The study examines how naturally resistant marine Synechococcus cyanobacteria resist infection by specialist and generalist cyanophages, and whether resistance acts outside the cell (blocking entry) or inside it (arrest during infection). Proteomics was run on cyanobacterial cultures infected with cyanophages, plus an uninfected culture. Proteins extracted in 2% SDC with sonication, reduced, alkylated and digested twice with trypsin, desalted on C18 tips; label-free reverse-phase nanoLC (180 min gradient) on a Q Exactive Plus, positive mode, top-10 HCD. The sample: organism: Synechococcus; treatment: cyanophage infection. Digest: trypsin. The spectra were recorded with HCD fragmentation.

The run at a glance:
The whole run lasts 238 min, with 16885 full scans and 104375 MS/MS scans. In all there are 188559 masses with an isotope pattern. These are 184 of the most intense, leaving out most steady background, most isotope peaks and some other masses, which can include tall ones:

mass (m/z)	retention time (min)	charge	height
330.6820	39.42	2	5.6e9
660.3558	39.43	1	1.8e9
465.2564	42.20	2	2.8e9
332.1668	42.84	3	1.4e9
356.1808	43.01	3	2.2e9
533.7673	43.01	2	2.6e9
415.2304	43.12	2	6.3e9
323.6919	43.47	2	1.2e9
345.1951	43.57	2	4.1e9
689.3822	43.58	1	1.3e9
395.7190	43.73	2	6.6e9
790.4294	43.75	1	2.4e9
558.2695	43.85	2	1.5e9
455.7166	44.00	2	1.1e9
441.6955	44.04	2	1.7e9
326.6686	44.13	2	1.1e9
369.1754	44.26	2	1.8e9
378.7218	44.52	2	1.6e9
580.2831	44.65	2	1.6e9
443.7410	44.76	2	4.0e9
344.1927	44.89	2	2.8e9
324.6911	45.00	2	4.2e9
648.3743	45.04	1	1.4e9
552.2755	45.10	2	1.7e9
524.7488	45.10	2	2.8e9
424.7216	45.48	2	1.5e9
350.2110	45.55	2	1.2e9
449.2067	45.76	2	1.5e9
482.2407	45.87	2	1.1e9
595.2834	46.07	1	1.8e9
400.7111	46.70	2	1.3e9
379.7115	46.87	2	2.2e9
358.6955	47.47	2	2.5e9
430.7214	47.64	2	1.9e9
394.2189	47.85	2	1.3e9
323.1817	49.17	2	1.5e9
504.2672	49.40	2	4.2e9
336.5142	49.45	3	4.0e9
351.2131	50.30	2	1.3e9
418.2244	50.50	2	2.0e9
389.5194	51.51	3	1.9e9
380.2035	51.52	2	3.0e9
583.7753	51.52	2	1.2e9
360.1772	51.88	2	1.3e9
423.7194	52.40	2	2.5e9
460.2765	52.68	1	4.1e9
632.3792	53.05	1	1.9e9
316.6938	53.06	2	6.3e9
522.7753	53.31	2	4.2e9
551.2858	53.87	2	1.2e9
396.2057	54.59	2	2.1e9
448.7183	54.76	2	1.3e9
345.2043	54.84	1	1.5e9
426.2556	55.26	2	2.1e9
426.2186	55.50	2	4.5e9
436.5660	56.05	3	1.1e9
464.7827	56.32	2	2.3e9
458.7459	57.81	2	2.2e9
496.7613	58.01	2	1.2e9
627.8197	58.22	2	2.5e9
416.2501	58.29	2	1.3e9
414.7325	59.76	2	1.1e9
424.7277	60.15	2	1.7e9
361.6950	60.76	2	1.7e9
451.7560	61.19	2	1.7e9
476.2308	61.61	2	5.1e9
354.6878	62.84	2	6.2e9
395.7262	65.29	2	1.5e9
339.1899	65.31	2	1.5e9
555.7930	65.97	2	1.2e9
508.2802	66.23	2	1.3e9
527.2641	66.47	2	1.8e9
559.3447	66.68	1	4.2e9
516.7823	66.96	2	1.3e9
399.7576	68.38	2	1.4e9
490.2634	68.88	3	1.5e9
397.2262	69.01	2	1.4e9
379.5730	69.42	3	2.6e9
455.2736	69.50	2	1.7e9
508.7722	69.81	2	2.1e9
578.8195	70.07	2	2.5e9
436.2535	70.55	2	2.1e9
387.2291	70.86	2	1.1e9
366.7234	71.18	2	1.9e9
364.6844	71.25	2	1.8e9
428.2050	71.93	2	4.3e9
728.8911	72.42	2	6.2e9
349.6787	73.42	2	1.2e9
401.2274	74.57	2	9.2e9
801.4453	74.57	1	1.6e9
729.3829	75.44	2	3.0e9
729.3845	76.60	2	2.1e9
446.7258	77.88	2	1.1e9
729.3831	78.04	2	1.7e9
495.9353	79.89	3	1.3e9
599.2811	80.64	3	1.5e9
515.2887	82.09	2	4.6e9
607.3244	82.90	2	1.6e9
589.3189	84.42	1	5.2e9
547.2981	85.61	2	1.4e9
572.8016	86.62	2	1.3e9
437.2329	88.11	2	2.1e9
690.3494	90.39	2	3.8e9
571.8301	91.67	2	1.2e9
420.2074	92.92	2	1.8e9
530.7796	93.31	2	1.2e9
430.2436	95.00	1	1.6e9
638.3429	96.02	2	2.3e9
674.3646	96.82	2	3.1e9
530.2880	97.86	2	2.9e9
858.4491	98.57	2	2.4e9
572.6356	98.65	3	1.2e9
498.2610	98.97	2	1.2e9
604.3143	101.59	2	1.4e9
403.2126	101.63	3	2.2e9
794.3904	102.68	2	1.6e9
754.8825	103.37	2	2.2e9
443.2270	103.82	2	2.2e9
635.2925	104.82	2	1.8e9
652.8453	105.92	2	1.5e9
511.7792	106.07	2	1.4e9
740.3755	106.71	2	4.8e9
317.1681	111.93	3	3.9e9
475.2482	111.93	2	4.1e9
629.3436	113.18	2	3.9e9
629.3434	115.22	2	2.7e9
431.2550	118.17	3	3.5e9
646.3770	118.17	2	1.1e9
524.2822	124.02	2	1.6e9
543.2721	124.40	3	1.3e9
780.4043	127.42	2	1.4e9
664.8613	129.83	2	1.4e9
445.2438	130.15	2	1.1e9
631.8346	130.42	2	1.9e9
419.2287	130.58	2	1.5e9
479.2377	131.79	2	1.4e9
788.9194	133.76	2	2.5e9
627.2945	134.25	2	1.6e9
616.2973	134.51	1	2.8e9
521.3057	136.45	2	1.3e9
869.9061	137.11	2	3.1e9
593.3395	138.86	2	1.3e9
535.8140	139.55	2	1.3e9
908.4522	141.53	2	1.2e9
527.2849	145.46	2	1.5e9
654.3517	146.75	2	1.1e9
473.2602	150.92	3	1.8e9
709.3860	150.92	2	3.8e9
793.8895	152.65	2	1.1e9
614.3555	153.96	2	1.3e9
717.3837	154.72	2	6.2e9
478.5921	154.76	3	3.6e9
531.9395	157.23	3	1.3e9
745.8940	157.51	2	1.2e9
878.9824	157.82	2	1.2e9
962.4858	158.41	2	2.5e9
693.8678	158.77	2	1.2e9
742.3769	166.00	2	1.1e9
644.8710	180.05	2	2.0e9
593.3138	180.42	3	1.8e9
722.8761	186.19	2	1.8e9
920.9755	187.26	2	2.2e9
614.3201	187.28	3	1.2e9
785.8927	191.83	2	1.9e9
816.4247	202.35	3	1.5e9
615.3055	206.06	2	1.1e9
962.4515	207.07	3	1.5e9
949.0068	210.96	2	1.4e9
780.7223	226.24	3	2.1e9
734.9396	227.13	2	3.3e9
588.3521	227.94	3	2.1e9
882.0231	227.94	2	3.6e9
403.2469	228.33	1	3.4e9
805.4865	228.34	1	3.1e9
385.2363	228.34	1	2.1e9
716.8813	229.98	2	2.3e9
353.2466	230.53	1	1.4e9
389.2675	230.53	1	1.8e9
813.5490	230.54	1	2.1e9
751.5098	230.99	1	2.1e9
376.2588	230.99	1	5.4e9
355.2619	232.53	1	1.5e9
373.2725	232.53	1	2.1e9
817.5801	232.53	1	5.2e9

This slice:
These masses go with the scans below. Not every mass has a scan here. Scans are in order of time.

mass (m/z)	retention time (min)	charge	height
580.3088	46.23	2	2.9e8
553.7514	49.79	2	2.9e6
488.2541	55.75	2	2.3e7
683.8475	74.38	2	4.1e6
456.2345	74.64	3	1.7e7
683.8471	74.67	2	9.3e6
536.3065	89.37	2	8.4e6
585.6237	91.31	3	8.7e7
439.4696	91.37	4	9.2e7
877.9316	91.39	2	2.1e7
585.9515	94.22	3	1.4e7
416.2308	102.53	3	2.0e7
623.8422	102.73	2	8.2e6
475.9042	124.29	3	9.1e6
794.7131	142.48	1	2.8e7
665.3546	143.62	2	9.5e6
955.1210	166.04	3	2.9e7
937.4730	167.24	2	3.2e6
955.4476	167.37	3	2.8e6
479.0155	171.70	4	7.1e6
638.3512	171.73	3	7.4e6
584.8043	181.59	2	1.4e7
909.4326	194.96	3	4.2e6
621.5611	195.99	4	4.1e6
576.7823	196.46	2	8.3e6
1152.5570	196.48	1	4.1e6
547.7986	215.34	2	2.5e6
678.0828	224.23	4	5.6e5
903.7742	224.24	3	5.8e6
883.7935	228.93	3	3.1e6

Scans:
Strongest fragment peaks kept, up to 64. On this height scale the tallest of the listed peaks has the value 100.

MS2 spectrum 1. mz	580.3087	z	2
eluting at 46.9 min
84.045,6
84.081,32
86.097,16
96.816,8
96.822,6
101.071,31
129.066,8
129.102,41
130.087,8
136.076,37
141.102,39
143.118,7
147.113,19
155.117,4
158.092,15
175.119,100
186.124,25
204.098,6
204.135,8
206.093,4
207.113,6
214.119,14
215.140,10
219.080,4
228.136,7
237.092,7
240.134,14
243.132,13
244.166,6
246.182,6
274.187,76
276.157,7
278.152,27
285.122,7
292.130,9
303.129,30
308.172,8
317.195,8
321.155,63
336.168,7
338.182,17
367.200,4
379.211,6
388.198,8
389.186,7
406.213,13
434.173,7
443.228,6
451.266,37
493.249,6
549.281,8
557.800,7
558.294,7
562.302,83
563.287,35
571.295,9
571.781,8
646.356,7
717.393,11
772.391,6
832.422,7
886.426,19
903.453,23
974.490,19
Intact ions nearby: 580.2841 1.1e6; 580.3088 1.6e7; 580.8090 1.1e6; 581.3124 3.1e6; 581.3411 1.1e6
What it could be:
1. K[Carbamidomethyl]AADATGVDVR [0.70]
2. [Carbamidomethyl]-KAADATGVDVR [0.20]
Too few site-determining ions to place the modification firmly.
Interpreted peaks (first sequence): y1 at 175.119, y2 at 274.187, y6 at 646.356, y7 at 717.393, y8 at 832.422, y9 at 903.453, y10 at 974.490, b4 at 443.228, b9 at 886.426, b10²⁺ at 493.249, y1-NH3 at 158.092, b2-NH3 at 240.134, parent-H2O²⁺ at 571.295

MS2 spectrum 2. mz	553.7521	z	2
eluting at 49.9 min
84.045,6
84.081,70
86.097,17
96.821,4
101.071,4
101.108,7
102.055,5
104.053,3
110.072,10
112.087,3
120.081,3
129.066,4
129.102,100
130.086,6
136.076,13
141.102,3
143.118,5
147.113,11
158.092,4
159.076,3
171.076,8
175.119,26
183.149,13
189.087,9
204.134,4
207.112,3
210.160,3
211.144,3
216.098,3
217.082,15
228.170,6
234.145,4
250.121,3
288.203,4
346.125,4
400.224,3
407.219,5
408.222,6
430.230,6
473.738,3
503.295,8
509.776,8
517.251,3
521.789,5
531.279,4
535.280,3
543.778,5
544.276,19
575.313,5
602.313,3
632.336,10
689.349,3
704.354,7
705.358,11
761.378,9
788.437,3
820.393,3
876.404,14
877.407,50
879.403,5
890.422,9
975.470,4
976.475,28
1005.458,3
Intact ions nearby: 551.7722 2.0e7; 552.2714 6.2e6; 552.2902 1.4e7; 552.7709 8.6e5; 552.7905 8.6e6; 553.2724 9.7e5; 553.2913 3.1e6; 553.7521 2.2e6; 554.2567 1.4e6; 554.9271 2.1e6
What it could be:
1. TDEEESQLR [0.99]
Interpreted peaks: y1 at 175.119, y2 at 288.203, y4 at 503.295, y5 at 632.336, y6 at 761.378, y7 at 890.422, y8 at 1005.458, b2 at 217.082, b3 at 346.125, y1-NH3 at 158.092, a2 at 189.087, imm E-H2O at 84.045, imm L/I at 86.097, imm Q at 101.071, imm E at 102.055, imm R-NH3 at 112.087

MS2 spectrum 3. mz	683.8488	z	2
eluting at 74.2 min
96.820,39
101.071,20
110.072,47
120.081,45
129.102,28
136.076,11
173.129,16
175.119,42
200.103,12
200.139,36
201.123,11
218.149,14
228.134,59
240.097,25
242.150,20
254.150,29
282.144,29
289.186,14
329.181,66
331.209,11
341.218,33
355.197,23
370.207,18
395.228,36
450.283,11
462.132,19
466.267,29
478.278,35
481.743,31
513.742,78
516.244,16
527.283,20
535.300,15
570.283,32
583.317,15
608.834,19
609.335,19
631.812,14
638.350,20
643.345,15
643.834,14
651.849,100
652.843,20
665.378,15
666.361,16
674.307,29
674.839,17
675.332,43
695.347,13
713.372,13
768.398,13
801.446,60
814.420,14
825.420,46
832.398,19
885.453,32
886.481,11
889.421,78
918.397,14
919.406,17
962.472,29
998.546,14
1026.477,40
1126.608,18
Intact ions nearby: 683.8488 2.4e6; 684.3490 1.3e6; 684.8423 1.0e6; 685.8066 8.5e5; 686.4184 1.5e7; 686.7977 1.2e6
What it could be:
1. NLLHGPM[Oxidation]QEVGR [0.99]
Interpreted peaks: y1 at 175.119, y3 at 331.209, y7 at 832.398, y8 at 889.421, y9 at 1026.477, y9²⁺ at 513.742, y10²⁺ at 570.283, b2 at 228.134, b3 at 341.218, b4 at 478.278, b5 at 535.300, y7-CH4SO at 768.398, y8-CH4SO at 825.420, y9-CH4SO²⁺ at 481.743, a2 at 200.139, a4 at 450.283, parent-CH4SO²⁺ at 651.849, parent-H2O²⁺ at 674.839, parent-NH3²⁺ at 675.332, imm Q at 101.071, imm H at 110.072

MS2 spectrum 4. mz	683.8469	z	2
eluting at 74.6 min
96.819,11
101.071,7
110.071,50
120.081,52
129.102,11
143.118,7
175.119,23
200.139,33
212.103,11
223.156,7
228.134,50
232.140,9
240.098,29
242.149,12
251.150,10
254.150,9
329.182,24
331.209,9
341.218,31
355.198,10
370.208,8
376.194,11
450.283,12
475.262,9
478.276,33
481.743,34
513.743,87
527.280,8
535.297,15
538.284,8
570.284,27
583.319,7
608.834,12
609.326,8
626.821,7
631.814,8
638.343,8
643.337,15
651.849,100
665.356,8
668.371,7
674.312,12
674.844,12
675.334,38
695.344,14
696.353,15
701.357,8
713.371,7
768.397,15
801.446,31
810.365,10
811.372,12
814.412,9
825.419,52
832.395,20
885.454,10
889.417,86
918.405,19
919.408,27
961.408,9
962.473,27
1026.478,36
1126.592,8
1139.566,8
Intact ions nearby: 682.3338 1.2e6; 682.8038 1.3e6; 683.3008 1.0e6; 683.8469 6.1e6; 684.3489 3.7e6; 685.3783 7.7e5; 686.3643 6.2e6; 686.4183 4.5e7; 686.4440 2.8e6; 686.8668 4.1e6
Same precursor as scan 3 and at about the same time. Shared peaks include that scan's b5, y1, y3, y7, y8, y9, y9²⁺ and y10²⁺.
What it could be:
1. NLLHGPM[Oxidation]QEVGR [0.99]
Interpreted peaks: y1 at 175.119, y2 at 232.140, y3 at 331.209, y7 at 832.395, y8 at 889.417, y9 at 1026.478, y9²⁺ at 513.743, y10 at 1139.566, y10²⁺ at 570.284, y11²⁺ at 626.821, b2 at 228.134, b3 at 341.218, b4 at 478.276, b5 at 535.297, y7-CH4SO at 768.397, y8-CH4SO at 825.419, y9-CH4SO at 962.473, y9-CH4SO²⁺ at 481.743, y10-CH4SO²⁺ at 538.284, a2 at 200.139, a4 at 450.283, parent-CH4SO²⁺ at 651.849, parent-H2O²⁺ at 674.844, parent-NH3²⁺ at 675.334, LH-CO internal at 223.156, LH internal at 251.150, imm Q at 101.071, imm H at 110.071

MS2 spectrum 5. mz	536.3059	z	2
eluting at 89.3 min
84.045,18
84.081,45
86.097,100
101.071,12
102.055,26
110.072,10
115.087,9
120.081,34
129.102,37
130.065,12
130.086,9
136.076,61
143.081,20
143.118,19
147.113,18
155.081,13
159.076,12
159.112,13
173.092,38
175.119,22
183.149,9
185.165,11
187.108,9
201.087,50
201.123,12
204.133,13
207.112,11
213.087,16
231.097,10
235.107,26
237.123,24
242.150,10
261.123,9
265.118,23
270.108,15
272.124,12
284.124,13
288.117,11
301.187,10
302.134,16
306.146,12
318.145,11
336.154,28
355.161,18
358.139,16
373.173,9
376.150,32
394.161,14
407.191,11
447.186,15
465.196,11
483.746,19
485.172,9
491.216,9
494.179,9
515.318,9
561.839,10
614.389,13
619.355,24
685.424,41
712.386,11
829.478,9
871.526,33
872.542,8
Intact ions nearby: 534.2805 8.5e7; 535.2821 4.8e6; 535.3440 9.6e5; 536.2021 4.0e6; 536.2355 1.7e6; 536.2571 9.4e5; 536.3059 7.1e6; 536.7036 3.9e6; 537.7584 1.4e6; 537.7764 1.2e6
What it could be:
1. AESVAVTLGPK [0.99]
Interpreted peaks: y1 at 147.113, y3 at 301.187, y5 at 515.318, y6 at 614.389, y7 at 685.424, y9 at 871.526, b2 at 201.087, b3 at 288.117, y1-H2O at 129.102, y1-NH3 at 130.086, b3-H2O at 270.108, a2 at 173.092, imm E-H2O at 84.045, imm K-NH3 at 84.081, imm L/I at 86.097, imm E at 102.055

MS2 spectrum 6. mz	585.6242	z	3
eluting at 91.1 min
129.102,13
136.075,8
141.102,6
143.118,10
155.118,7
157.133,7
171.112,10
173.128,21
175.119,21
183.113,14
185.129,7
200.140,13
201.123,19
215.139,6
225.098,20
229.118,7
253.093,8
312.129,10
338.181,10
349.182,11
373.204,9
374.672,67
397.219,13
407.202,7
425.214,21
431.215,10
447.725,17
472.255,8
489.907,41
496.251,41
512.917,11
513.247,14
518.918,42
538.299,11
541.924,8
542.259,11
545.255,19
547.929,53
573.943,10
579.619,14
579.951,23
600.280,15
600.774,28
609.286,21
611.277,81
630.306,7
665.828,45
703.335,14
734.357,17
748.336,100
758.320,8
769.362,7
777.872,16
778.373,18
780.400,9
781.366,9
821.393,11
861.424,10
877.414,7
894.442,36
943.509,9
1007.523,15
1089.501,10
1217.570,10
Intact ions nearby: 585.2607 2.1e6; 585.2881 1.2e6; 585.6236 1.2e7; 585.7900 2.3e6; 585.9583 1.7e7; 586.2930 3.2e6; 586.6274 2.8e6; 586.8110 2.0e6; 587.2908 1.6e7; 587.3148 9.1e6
What it could be:
1. LSSHLQNNIHDFSSR [0.99]
Interpreted peaks: y1 at 175.119, y3 at 349.182, y4 at 496.251, y5 at 611.277, y6 at 748.336, y6²⁺ at 374.672, y7 at 861.424, y7²⁺ at 431.215, y9 at 1089.501, y9²⁺ at 545.255, y10 at 1217.570, y10²⁺ at 609.286, y11²⁺ at 665.828, y12²⁺ at 734.357, y12³⁺ at 489.907, y13²⁺ at 777.872, y13³⁺ at 518.918, y14²⁺ at 821.393, y14³⁺ at 547.929, b2 at 201.123, b4 at 425.214, b5 at 538.299, b7 at 780.400, b8 at 894.442, b8²⁺ at 447.725, b9 at 1007.523, b11²⁺ at 630.306, y10-H2O²⁺ at 600.280, y10-NH3²⁺ at 600.774, y13-NH3²⁺ at 769.362, b2-H2O at 183.113, b4-H2O at 407.202, b8-NH3 at 877.414, a2 at 173.128, a4 at 397.219, parent-H2O³⁺ at 579.619, parent-NH3³⁺ at 579.951, SH internal at 225.098, HD internal at 253.093, SSH internal at 312.129, SHL internal at 338.181, IHDF internal at 513.247, y13²⁺ M+1 at 778.373

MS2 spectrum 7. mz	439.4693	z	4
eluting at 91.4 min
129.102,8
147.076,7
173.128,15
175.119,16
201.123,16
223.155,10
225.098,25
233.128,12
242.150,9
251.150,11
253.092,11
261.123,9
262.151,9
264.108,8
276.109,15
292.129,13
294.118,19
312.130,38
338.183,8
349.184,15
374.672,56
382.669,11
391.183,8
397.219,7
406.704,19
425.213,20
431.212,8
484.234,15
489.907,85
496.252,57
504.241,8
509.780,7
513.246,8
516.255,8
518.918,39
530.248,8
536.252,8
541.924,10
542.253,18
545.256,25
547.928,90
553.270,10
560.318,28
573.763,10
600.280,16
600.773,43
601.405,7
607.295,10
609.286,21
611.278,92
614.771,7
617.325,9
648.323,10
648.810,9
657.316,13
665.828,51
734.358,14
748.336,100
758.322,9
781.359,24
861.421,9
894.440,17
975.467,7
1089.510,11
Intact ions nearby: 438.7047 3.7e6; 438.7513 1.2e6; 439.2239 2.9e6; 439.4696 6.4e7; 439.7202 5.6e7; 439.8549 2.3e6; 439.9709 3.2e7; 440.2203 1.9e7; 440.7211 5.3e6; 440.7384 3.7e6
The same neutral mass as scan 6, at another charge and at about the same time. The peaks in common include scan 6's y9, y9²⁺, y10²⁺, y11²⁺, y12²⁺, y12³⁺, y13³⁺ and y14³⁺.
What it could be:
1. LSSHLQNNIHDFSSR [0.99]
Interpreted peaks: y1 at 175.119, y2 at 262.151, y3 at 349.184, y4 at 496.252, y5 at 611.278, y6 at 748.336, y6²⁺ at 374.672, y7 at 861.421, y7²⁺ at 431.212, y8 at 975.467, y9 at 1089.510, y9²⁺ at 545.256, y10²⁺ at 609.286, y11²⁺ at 665.828, y12²⁺ at 734.358, y12³⁺ at 489.907, y13³⁺ at 518.918, y14³⁺ at 547.928, b2 at 201.123, b4 at 425.213, b8 at 894.440, y9-H2O²⁺ at 536.252, y10-H2O²⁺ at 600.280, y10-NH3²⁺ at 600.773, y11-NH3²⁺ at 657.316, a2 at 173.128, a4 at 397.219, HL-CO internal at 223.155, SH internal at 225.098, LQ internal at 242.150, HL internal at 251.150, HD internal at 253.092, SSH-H2O internal at 294.118, SSH internal at 312.130, SHL internal at 338.183, IHDF internal at 513.246

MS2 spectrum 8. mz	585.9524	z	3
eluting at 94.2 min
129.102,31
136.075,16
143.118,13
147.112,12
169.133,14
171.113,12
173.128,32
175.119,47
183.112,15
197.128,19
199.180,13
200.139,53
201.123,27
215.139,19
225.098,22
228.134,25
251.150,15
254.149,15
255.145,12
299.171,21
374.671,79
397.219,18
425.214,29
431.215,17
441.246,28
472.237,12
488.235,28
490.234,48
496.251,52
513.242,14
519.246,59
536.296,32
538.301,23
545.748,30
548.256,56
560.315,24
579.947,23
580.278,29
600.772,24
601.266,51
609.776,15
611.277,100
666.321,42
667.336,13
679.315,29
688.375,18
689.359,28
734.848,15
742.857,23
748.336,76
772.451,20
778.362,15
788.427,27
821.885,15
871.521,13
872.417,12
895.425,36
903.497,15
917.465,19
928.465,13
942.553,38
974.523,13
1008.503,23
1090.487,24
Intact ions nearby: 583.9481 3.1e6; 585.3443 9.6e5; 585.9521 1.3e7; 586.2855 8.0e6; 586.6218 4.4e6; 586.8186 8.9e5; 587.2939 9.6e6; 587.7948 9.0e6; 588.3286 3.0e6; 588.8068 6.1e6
Against scan 6, this peptide measures about 0.98 Da heavier. Shared peaks include that scan's b4, b5, y1, y4, y5, y6, y6²⁺ and y7²⁺. Shifted by that mass, divided by the ion's charge: that scan's b8 to 895.425, b9 to 1008.503, y9 to 1090.487, y9²⁺ to 545.748, y10²⁺ to 609.776.
What it could be:
1. LSSHLQN[Deamidated]NIHDFSSR [0.70]
2. LSSHLQNN[Deamidated]IHDFSSR [0.25]
Too few site-determining ions to place the modification firmly.
Interpreted peaks (first sequence): y1 at 175.119, y4 at 496.251, y5 at 611.277, y6 at 748.336, y6²⁺ at 374.671, y7²⁺ at 431.215, y8²⁺ at 488.235, y9 at 1090.487, y9²⁺ at 545.748, y10²⁺ at 609.776, y11²⁺ at 666.321, y12²⁺ at 734.848, y12³⁺ at 490.234, y13²⁺ at 778.362, y13³⁺ at 519.246, y14²⁺ at 821.885, y14³⁺ at 548.256, b2 at 201.123, b4 at 425.214, b5 at 538.301, b8 at 895.425, b9 at 1008.503, y10-H2O²⁺ at 600.772, y10-NH3²⁺ at 601.266, b2-H2O at 183.112, a2 at 173.128, a4 at 397.219, parent-H2O³⁺ at 579.947, parent-NH3³⁺ at 580.278, NI-CO internal at 200.139, SH internal at 225.098, NI internal at 228.134, HL internal at 251.150, IHDF internal at 513.242

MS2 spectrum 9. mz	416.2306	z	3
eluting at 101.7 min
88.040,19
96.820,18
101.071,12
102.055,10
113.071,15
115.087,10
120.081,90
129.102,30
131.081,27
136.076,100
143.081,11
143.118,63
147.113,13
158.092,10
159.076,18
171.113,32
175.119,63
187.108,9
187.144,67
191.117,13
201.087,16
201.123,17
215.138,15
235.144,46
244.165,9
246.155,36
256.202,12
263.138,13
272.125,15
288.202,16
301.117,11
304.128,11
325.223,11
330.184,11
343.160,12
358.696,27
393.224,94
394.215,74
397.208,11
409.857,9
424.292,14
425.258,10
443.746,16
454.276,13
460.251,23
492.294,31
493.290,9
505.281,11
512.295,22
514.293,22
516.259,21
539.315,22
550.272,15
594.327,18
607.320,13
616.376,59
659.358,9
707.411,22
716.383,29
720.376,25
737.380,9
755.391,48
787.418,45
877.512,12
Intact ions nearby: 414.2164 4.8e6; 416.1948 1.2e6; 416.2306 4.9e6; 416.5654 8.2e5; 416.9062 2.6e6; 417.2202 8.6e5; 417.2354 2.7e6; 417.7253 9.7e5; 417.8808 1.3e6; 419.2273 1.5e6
What it could be:
1. KPVVDTDVFAR [0.99]
Interpreted peaks: y1 at 175.119, y2 at 246.155, y3 at 393.224, y4 at 492.294, y5 at 607.320, b3 at 325.223, b4 at 424.292, b5 at 539.315, b7 at 755.391, y1-NH3 at 158.092, b7-H2O at 737.380, imm D at 88.040, imm F at 120.081

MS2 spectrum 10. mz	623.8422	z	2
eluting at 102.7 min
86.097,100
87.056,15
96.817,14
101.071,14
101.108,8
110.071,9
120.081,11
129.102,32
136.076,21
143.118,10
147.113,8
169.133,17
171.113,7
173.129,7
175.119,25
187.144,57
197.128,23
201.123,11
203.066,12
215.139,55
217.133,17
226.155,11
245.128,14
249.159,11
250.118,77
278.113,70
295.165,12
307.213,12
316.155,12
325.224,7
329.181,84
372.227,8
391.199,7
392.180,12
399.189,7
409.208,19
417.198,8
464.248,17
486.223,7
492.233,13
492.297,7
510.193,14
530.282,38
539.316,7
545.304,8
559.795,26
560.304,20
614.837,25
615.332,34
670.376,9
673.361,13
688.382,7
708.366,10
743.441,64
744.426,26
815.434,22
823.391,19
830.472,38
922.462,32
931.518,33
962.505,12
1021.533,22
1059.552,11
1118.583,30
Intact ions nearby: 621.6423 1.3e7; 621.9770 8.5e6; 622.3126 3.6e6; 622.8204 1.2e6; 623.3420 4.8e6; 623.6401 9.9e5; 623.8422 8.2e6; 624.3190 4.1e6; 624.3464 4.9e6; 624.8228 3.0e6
The same neutral mass as scan 9, in a different charge state. The peaks in common include that scan's b3, b5, y1 and y4.
What it could be:
1. KPVVDTDVFAR [0.99]
Interpreted peaks: y1 at 175.119, y4 at 492.297, y6 at 708.366, y7 at 823.391, y8 at 922.462, y9 at 1021.533, y10 at 1118.583, y10²⁺ at 559.795, b2 at 226.155, b3 at 325.224, b5 at 539.316, b3-H2O at 307.213, a1 at 101.108, parent-H2O²⁺ at 614.837, parent-NH3²⁺ at 615.332, imm F at 120.081
Another precursor seems to contribute: SDLTSPSITAVR, 2+, precursor 623.84. Ions: b2 at 203.066, b4 at 417.198, y7 at 743.441, y8 at 830.472, y9 at 931.518

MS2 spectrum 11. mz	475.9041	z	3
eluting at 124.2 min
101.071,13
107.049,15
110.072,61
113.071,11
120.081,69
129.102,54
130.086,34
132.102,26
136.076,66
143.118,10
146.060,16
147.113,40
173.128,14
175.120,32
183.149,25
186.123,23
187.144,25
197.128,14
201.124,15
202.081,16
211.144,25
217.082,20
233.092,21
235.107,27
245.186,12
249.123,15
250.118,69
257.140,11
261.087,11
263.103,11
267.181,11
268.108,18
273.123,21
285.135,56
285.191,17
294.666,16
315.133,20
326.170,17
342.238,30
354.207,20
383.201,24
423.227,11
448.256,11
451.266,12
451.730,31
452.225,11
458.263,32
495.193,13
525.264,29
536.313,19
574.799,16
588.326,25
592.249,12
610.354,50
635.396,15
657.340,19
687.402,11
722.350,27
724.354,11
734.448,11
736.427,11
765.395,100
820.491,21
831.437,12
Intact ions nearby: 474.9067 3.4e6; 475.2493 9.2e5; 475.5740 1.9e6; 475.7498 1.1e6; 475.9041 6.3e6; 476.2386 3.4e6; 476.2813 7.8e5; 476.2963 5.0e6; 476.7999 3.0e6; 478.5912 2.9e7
What it could be:
1. NYVFHPYQMVK [0.99]
Interpreted peaks: y1 at 147.113, y6 at 765.395, y6²⁺ at 383.201, y7²⁺ at 451.730, y8²⁺ at 525.264, y9²⁺ at 574.799, y1-H2O at 129.102, y1-NH3 at 130.086, b2-NH3 at 261.087, a2 at 250.118, imm Q at 101.071, imm H at 110.072, imm F at 120.081, imm Y at 136.076

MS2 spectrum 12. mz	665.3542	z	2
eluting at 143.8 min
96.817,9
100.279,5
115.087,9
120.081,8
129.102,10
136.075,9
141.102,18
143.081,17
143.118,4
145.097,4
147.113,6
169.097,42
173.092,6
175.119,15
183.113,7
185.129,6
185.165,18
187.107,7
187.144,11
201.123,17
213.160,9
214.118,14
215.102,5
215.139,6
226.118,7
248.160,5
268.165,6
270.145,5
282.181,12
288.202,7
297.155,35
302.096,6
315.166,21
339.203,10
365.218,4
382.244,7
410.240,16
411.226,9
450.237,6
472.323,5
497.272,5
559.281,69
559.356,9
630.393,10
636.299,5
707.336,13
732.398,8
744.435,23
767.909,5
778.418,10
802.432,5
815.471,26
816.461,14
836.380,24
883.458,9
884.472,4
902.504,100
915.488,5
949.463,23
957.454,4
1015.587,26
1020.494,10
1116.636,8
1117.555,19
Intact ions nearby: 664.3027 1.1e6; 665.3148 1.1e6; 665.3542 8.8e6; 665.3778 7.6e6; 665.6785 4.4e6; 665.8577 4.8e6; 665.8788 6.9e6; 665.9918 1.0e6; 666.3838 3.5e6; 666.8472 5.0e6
What it could be:
1. LVPAIEAADAMTK [0.99]
Interpreted peaks: y1 at 147.113, y2 at 248.160, y4 at 450.237, y6 at 636.299, y7 at 707.336, y8 at 836.380, y9 at 949.463, y10 at 1020.494, y11 at 1117.555, y11²⁺ at 559.281, b2 at 213.160, y1-H2O at 129.102, a2 at 185.165, VPA internal at 268.165, PAI internal at 282.181, PAIE internal at 411.226

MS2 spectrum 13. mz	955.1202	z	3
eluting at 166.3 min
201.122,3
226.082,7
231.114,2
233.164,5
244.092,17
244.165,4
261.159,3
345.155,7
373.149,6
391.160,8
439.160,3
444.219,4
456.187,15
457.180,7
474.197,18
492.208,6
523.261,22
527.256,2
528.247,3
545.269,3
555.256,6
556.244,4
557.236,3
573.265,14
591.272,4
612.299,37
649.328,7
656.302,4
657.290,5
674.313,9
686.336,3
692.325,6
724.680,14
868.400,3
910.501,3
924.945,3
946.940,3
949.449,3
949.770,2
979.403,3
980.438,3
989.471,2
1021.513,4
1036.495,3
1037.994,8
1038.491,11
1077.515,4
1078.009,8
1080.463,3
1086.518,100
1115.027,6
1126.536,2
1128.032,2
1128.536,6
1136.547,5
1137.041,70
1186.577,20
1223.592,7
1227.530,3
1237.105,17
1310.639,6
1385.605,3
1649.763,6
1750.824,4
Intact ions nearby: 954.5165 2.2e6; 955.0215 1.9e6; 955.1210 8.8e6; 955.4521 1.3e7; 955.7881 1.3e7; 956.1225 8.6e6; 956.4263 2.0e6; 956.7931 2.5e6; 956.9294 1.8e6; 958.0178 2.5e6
What it could be:
1. ENFTVTPPEIALNEGDDRINDGQYR [0.99]
Interpreted peaks: y4 at 523.261, y8 at 1021.513, y9 at 1136.547, y15²⁺ at 868.400, y16²⁺ at 924.945, y17²⁺ at 989.471, y18²⁺ at 1037.994, y19²⁺ at 1086.518, y20²⁺ at 1137.041, y21²⁺ at 1186.577, y22²⁺ at 1237.105, y23²⁺ at 1310.639, b2 at 244.092, b3 at 391.160, b4 at 492.208, b5 at 591.272, b6 at 692.325, y19-H2O²⁺ at 1077.515, y19-NH3²⁺ at 1078.009, y20-H2O²⁺ at 1128.032, b2-H2O at 226.082, b3-H2O at 373.149, b4-H2O at 474.197, b5-H2O at 573.265, b6-H2O at 674.313, parent-NH3³⁺ at 949.449, TV internal at 201.122, y18²⁺ M+1 at 1038.491, y20-H2O²⁺ M+1 at 1128.536

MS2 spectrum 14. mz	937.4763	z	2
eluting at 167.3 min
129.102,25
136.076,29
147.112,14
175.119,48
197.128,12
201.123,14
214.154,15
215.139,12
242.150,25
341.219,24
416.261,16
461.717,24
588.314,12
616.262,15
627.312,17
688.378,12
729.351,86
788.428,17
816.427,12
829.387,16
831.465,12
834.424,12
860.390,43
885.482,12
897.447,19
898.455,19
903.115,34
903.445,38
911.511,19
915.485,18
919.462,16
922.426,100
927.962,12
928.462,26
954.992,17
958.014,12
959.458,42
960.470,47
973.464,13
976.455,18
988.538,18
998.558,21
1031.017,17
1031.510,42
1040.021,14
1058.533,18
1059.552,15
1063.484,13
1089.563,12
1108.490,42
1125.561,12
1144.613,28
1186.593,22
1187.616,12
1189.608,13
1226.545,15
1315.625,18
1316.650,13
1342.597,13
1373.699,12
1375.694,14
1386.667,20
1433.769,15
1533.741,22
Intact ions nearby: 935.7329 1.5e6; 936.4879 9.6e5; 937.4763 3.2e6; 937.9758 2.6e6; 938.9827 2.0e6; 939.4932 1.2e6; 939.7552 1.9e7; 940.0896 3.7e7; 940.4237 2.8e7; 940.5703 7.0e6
What it could be:
1. QLVFAEQVVMPSSPADR [0.98]
Interpreted peaks: y1 at 175.119, y7 at 729.351, y8 at 860.390, y9 at 959.458, y10 at 1058.533, y11 at 1186.593, y12 at 1315.625, y13 at 1386.667, y14 at 1533.741, b2 at 242.150, b3 at 341.219, b6 at 688.378, b7 at 816.427, b8 at 915.485, b8-NH3 at 898.455, a2 at 214.154, a7 at 788.428, parent-H2O²⁺ at 928.462, y9 M+1 at 960.470

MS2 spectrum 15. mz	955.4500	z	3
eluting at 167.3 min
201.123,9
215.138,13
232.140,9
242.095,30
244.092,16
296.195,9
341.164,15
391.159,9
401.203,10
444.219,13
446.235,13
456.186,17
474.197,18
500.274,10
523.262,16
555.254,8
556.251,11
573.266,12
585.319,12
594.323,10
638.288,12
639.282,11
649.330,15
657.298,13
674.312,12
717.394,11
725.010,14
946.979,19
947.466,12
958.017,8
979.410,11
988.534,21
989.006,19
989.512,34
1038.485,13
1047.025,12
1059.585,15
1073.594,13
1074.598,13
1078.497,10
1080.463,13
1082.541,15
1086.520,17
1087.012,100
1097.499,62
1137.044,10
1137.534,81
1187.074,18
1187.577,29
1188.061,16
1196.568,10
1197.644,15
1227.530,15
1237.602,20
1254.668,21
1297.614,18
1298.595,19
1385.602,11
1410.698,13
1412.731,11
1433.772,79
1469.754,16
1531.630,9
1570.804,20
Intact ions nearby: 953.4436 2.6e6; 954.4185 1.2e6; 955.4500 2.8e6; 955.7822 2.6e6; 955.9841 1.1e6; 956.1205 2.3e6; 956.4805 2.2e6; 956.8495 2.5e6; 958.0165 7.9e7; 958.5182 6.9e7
Compared with scan 13, this peptide measures about 0.99 Da heavier. The peaks in common include scan 13's b2, b3 and y4. Shifted by that mass, divided by the ion's charge: scan 13's y18²⁺ to 1038.485, y19²⁺ to 1087.012, y20²⁺ to 1137.534, y21²⁺ to 1187.074, y22²⁺ to 1237.602.
What it could be:
1. ENFTVTPPEIALN[Deamidated]EGDDRINDGQYR [0.70]
Interpreted peaks: y4 at 523.262, y5 at 638.288, y18²⁺ at 1038.485, y19²⁺ at 1087.012, y20²⁺ at 1137.534, y21²⁺ at 1187.074, y22²⁺ at 1237.602, b2 at 244.092, b3 at 391.159, y19-NH3²⁺ at 1078.497, b4-H2O at 474.197, b5-H2O at 573.266, b6-H2O at 674.312, y21²⁺ M+1 at 1187.577

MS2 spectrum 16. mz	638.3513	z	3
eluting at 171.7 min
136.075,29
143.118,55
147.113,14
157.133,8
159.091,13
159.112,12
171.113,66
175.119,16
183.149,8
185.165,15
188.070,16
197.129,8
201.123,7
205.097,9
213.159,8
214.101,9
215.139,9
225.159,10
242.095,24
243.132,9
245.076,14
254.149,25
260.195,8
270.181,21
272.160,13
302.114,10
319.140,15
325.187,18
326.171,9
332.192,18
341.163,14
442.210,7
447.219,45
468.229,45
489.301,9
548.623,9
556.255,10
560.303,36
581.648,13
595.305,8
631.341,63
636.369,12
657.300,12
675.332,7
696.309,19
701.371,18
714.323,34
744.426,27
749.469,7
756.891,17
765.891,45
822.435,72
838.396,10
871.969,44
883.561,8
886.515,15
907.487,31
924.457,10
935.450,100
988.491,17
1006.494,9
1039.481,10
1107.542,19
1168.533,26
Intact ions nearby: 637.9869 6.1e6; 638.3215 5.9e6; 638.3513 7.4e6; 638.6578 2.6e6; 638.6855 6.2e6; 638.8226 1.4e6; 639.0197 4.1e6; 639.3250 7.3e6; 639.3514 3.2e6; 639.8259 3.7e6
What it could be:
1. VAVLEEEEKHLFTQLK [0.99]
Interpreted peaks: y1 at 147.113, y2 at 260.195, y4 at 489.301, y5 at 636.369, y7 at 886.515, y11²⁺ at 701.371, y12²⁺ at 765.891, y13²⁺ at 822.435, y13³⁺ at 548.623, y14²⁺ at 871.969, y14³⁺ at 581.648, y15²⁺ at 907.487, b2 at 171.113, b3 at 270.181, y12-H2O²⁺ at 756.891, a2 at 143.118

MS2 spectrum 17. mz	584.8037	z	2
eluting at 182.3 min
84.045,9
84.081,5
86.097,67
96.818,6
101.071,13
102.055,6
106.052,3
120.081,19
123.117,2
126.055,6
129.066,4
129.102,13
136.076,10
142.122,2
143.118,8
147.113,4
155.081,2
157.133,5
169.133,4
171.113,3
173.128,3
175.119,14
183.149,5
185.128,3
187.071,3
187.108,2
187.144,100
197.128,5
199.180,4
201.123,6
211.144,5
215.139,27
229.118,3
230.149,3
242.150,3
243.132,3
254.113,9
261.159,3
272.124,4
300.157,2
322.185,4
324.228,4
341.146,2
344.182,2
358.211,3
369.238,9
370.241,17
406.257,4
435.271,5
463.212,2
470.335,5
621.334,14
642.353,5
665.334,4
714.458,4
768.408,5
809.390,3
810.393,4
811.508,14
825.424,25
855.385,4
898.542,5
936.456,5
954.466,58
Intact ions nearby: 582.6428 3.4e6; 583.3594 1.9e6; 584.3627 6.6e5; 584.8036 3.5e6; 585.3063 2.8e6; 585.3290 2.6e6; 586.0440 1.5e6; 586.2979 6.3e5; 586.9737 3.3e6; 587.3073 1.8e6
What it could be:
1. TIEGFGELFR [0.99]
Interpreted peaks: y1 at 175.119, y2 at 322.185, y3 at 435.271, y5 at 621.334, y6 at 768.408, y7 at 825.424, y8 at 954.466, b2 at 215.139, b3 at 344.182, y8-H2O at 936.456, b2-H2O at 197.128, a2 at 187.144, EG internal at 187.071, IE internal at 243.132, LF internal at 261.159, IEG internal at 300.157, imm E-H2O at 84.045, imm L/I at 86.097, imm E at 102.055, imm F at 120.081

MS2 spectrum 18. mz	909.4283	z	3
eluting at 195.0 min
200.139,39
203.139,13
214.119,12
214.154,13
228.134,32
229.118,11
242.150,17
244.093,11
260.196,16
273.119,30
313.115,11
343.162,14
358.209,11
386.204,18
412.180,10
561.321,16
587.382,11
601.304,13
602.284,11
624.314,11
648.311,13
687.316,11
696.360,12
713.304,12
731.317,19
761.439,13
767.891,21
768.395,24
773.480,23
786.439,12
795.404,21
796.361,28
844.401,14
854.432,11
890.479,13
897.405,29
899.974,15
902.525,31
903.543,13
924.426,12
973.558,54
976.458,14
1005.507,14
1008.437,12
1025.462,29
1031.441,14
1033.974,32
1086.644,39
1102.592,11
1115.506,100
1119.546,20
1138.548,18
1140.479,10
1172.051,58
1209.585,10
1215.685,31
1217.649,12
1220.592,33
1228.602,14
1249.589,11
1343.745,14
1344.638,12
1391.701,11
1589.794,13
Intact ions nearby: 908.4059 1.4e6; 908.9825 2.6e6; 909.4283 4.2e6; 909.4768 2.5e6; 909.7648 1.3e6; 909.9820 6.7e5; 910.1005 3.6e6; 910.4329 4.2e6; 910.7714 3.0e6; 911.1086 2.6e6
What it could be:
1. NLDMSM[Oxidation]VDKVEQVTNDESIAMALR with an M+1 precursor [0.60]
2. NLDMSM[Oxidation]VDKVEQ[Deamidated]VTNDESIAMALR [0.15]
3. NLDM[Oxidation]SMVDKVEQ[Deamidated]VTNDESIAMALR [0.10]
Interpreted peaks (first sequence): y5 at 561.321, y7 at 761.439, y8 at 890.479, y9 at 1005.507, y10 at 1119.546, y11 at 1220.592, y22²⁺ at 1249.589, b2 at 228.134, b3 at 343.162, y11-NH3²⁺ at 602.284, a2 at 200.139

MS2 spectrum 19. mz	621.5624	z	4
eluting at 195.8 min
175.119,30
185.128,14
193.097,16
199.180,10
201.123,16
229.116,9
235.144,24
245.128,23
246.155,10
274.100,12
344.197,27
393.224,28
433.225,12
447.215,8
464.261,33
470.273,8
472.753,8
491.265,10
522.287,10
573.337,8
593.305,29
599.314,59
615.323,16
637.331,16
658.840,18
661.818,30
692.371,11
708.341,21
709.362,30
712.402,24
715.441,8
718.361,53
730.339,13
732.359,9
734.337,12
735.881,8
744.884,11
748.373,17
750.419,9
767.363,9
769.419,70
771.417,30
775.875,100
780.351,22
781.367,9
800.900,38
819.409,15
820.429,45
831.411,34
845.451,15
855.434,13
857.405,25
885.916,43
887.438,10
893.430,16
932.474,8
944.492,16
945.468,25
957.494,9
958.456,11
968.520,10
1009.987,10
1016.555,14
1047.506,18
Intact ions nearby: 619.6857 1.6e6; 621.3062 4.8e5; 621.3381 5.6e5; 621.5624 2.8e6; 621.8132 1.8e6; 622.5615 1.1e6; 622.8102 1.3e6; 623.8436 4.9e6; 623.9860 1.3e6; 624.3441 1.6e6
What it could be:
1. ARLEELGYDLTREDLDEAFAR with an M+1 precursor [0.99]
Interpreted peaks: y1 at 175.119, y2 at 246.155, y3 at 393.224, y4 at 464.261, y5 at 593.305, y11²⁺ at 661.818, y12²⁺ at 718.361, y13²⁺ at 775.875, y14²⁺ at 857.405, y15²⁺ at 885.916, b4 at 470.273, b5 at 599.314, b6 at 712.402, b7 at 769.419, b8 at 932.474, b9 at 1047.506, b14²⁺ at 831.411, b16²⁺ at 945.468, b17²⁺ at 1009.987, y13-NH3²⁺ at 767.363, DL-CO internal at 201.123, DL internal at 229.116

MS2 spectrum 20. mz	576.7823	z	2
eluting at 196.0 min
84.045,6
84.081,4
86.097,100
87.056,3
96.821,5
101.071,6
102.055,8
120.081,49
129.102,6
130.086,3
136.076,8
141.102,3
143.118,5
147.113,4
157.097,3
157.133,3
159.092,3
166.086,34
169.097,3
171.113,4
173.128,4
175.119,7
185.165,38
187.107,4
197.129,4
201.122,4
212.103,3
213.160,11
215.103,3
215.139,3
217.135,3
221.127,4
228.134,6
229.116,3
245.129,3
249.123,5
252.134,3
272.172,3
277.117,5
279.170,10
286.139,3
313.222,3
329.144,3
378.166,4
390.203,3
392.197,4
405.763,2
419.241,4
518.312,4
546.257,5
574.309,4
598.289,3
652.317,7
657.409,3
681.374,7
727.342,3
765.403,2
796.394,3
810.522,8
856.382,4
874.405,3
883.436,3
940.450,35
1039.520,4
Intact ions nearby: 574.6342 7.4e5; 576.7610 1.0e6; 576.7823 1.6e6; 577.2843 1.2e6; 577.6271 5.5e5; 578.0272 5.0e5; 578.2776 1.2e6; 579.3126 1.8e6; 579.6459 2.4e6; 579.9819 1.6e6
What it could be:
1. VDNPATFELF [0.98]
Interpreted peaks: y1 at 166.086, y2 at 279.170, b2 at 215.103, b3 at 329.144, b6 at 598.289, b8 at 874.405, y3-H2O at 390.203, b7-H2O at 727.342, b8-H2O at 856.382, a2 at 187.107, PA-CO internal at 141.102, PA internal at 169.097, NP internal at 212.103, TF-CO internal at 221.127, TF internal at 249.123, FE internal at 277.117, TFE internal at 378.166, PATFE internal at 546.257, imm E-H2O at 84.045, imm L/I at 86.097, imm N at 87.056, imm E at 102.055, imm F at 120.081

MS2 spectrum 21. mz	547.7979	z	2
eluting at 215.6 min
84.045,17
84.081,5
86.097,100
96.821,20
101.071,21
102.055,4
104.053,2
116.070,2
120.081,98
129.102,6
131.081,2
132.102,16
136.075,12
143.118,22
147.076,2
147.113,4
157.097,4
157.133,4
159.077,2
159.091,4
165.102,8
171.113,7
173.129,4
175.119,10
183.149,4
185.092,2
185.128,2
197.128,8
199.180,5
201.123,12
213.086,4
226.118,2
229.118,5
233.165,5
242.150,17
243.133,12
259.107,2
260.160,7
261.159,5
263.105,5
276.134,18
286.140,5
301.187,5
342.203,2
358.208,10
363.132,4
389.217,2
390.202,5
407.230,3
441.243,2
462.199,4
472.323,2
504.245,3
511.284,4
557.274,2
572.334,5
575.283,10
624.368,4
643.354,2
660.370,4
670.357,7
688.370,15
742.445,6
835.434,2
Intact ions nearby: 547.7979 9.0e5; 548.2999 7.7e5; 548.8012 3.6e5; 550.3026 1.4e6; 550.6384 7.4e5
What it could be:
1. ASGM[Oxidation]VLLFQL [0.99]
Interpreted peaks: y1 at 132.102, y2 at 260.160, y3 at 407.230, b2 at 159.077, b4 at 363.132, b5 at 462.199, b6 at 575.283, b7 at 688.370, b8 at 835.434, y2-H2O at 242.150, y2-NH3 at 243.133, y3-H2O at 389.217, y3-NH3 at 390.202, b6-CH4SO at 511.284, b6-H2O at 557.274, b7-CH4SO at 624.368, b7-H2O at 670.357, a2 at 131.081, a7 at 660.370, LF-CO internal at 233.165, LF internal at 261.159, FQ internal at 276.134, imm Q-NH3 at 84.045, imm L/I at 86.097, imm Q at 101.071, imm M at 104.053, imm F at 120.081

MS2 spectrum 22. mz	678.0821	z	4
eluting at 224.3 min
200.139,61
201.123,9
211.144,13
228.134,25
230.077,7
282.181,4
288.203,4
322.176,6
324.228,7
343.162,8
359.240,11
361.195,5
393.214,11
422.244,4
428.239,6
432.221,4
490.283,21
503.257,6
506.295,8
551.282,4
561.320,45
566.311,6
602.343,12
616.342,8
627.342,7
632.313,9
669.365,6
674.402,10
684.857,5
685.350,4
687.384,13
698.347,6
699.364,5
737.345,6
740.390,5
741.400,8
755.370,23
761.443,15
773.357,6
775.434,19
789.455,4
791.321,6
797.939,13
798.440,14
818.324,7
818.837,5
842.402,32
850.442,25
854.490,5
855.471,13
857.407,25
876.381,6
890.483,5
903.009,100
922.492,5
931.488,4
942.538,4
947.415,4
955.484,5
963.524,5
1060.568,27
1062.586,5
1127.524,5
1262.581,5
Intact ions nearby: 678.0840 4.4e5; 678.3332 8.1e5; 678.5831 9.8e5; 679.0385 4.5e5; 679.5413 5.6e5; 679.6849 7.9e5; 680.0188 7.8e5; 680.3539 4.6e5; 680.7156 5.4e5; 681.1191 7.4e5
What it could be:
1. NLDMSMVDKVEQVTNDESIAMALR [0.90]
Interpreted peaks: y2 at 288.203, y3 at 359.240, y4 at 490.283, y5 at 561.320, y6 at 674.402, y7 at 761.443, y8 at 890.483, y9²⁺ at 503.257, b2 at 228.134, b3 at 343.162, b11 at 1262.581, y10-H2O²⁺ at 551.282, a2 at 200.139

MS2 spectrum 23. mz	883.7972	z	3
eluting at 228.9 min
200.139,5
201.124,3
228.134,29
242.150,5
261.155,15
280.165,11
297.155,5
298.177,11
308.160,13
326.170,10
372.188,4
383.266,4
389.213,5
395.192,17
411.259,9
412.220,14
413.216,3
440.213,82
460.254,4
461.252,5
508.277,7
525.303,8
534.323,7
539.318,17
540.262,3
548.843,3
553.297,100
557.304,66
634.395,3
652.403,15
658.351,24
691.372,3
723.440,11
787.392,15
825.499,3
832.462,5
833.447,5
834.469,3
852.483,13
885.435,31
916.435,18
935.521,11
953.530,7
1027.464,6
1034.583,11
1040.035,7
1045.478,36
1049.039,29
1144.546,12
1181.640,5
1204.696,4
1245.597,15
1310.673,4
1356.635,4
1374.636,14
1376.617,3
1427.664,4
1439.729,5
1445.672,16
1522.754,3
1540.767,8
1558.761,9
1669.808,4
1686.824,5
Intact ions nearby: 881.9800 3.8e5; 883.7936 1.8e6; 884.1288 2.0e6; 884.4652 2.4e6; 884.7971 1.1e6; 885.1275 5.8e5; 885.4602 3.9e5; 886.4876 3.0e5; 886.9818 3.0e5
What it could be:
1. [Gln->pyro-Glu]-QTLNLPSLLQLAETVEEETPAQNK [0.90]
Interpreted peaks: y2 at 261.155, y3 at 389.213, y4 at 460.254, y5 at 557.304, y6 at 658.351, y7 at 787.392, y8 at 916.435, y9 at 1045.478, y10 at 1144.546, y11 at 1245.597, y12 at 1374.636, y13 at 1445.672, y14 at 1558.761, y15 at 1686.824, y19²⁺ at 1049.039, b3 at 326.170, b4 at 440.213, b5 at 553.297, b11 at 1204.696, y3-NH3 at 372.188, y9-H2O at 1027.464, y12-H2O at 1356.635, y13-H2O at 1427.664, y19-H2O²⁺ at 1040.035, b3-H2O at 308.160, b8-H2O at 832.462, a3 at 298.177, a4 at 412.220, a5 at 525.303, LN-CO internal at 200.139, SL internal at 201.124, LN internal at 228.134, LQ internal at 242.150, PAQ internal at 297.155, LPSL internal at 411.259, PSLLQ internal at 539.318, PSLLQL internal at 652.403

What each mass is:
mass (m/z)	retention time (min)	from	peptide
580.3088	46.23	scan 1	K[Carbamidomethyl]AADATGVDVR (site uncertain)
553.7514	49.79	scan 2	TDEEESQLR
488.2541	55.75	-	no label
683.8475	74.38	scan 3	NLLHGPM[Oxidation]QEVGR
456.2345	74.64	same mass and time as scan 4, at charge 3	NLLHGPM[Oxidation]QEVGR
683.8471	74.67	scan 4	NLLHGPM[Oxidation]QEVGR
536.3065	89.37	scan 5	AESVAVTLGPK
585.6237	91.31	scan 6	LSSHLQNNIHDFSSR
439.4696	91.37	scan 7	LSSHLQNNIHDFSSR
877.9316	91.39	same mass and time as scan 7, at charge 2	LSSHLQNNIHDFSSR
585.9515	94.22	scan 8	LSSHLQN[Deamidated]NIHDFSSR (site uncertain)
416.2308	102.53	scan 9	KPVVDTDVFAR
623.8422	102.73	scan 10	KPVVDTDVFAR
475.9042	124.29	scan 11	NYVFHPYQMVK
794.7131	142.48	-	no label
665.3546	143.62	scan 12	LVPAIEAADAMTK
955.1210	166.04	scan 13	ENFTVTPPEIALNEGDDRINDGQYR
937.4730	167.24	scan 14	QLVFAEQVVMPSSPADR
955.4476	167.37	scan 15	ENFTVTPPEIALN[Deamidated]EGDDRINDGQYR (uncertain)
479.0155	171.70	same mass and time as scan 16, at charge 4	VAVLEEEEKHLFTQLK
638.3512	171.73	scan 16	VAVLEEEEKHLFTQLK
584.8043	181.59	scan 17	TIEGFGELFR
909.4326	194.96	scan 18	NLDMSM[Oxidation]VDKVEQVTNDESIAMALR with an M+1 precursor (modification uncertain)
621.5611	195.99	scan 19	ARLEELGYDLTREDLDEAFAR with an M+1 precursor
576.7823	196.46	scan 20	VDNPATFELF
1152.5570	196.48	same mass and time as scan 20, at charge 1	VDNPATFELF
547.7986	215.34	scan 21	ASGM[Oxidation]VLLFQL
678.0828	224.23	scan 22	NLDMSMVDKVEQVTNDESIAMALR
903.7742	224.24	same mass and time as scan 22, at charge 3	NLDMSMVDKVEQVTNDESIAMALR
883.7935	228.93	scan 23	[Gln->pyro-Glu]-QTLNLPSLLQLAETVEEETPAQNK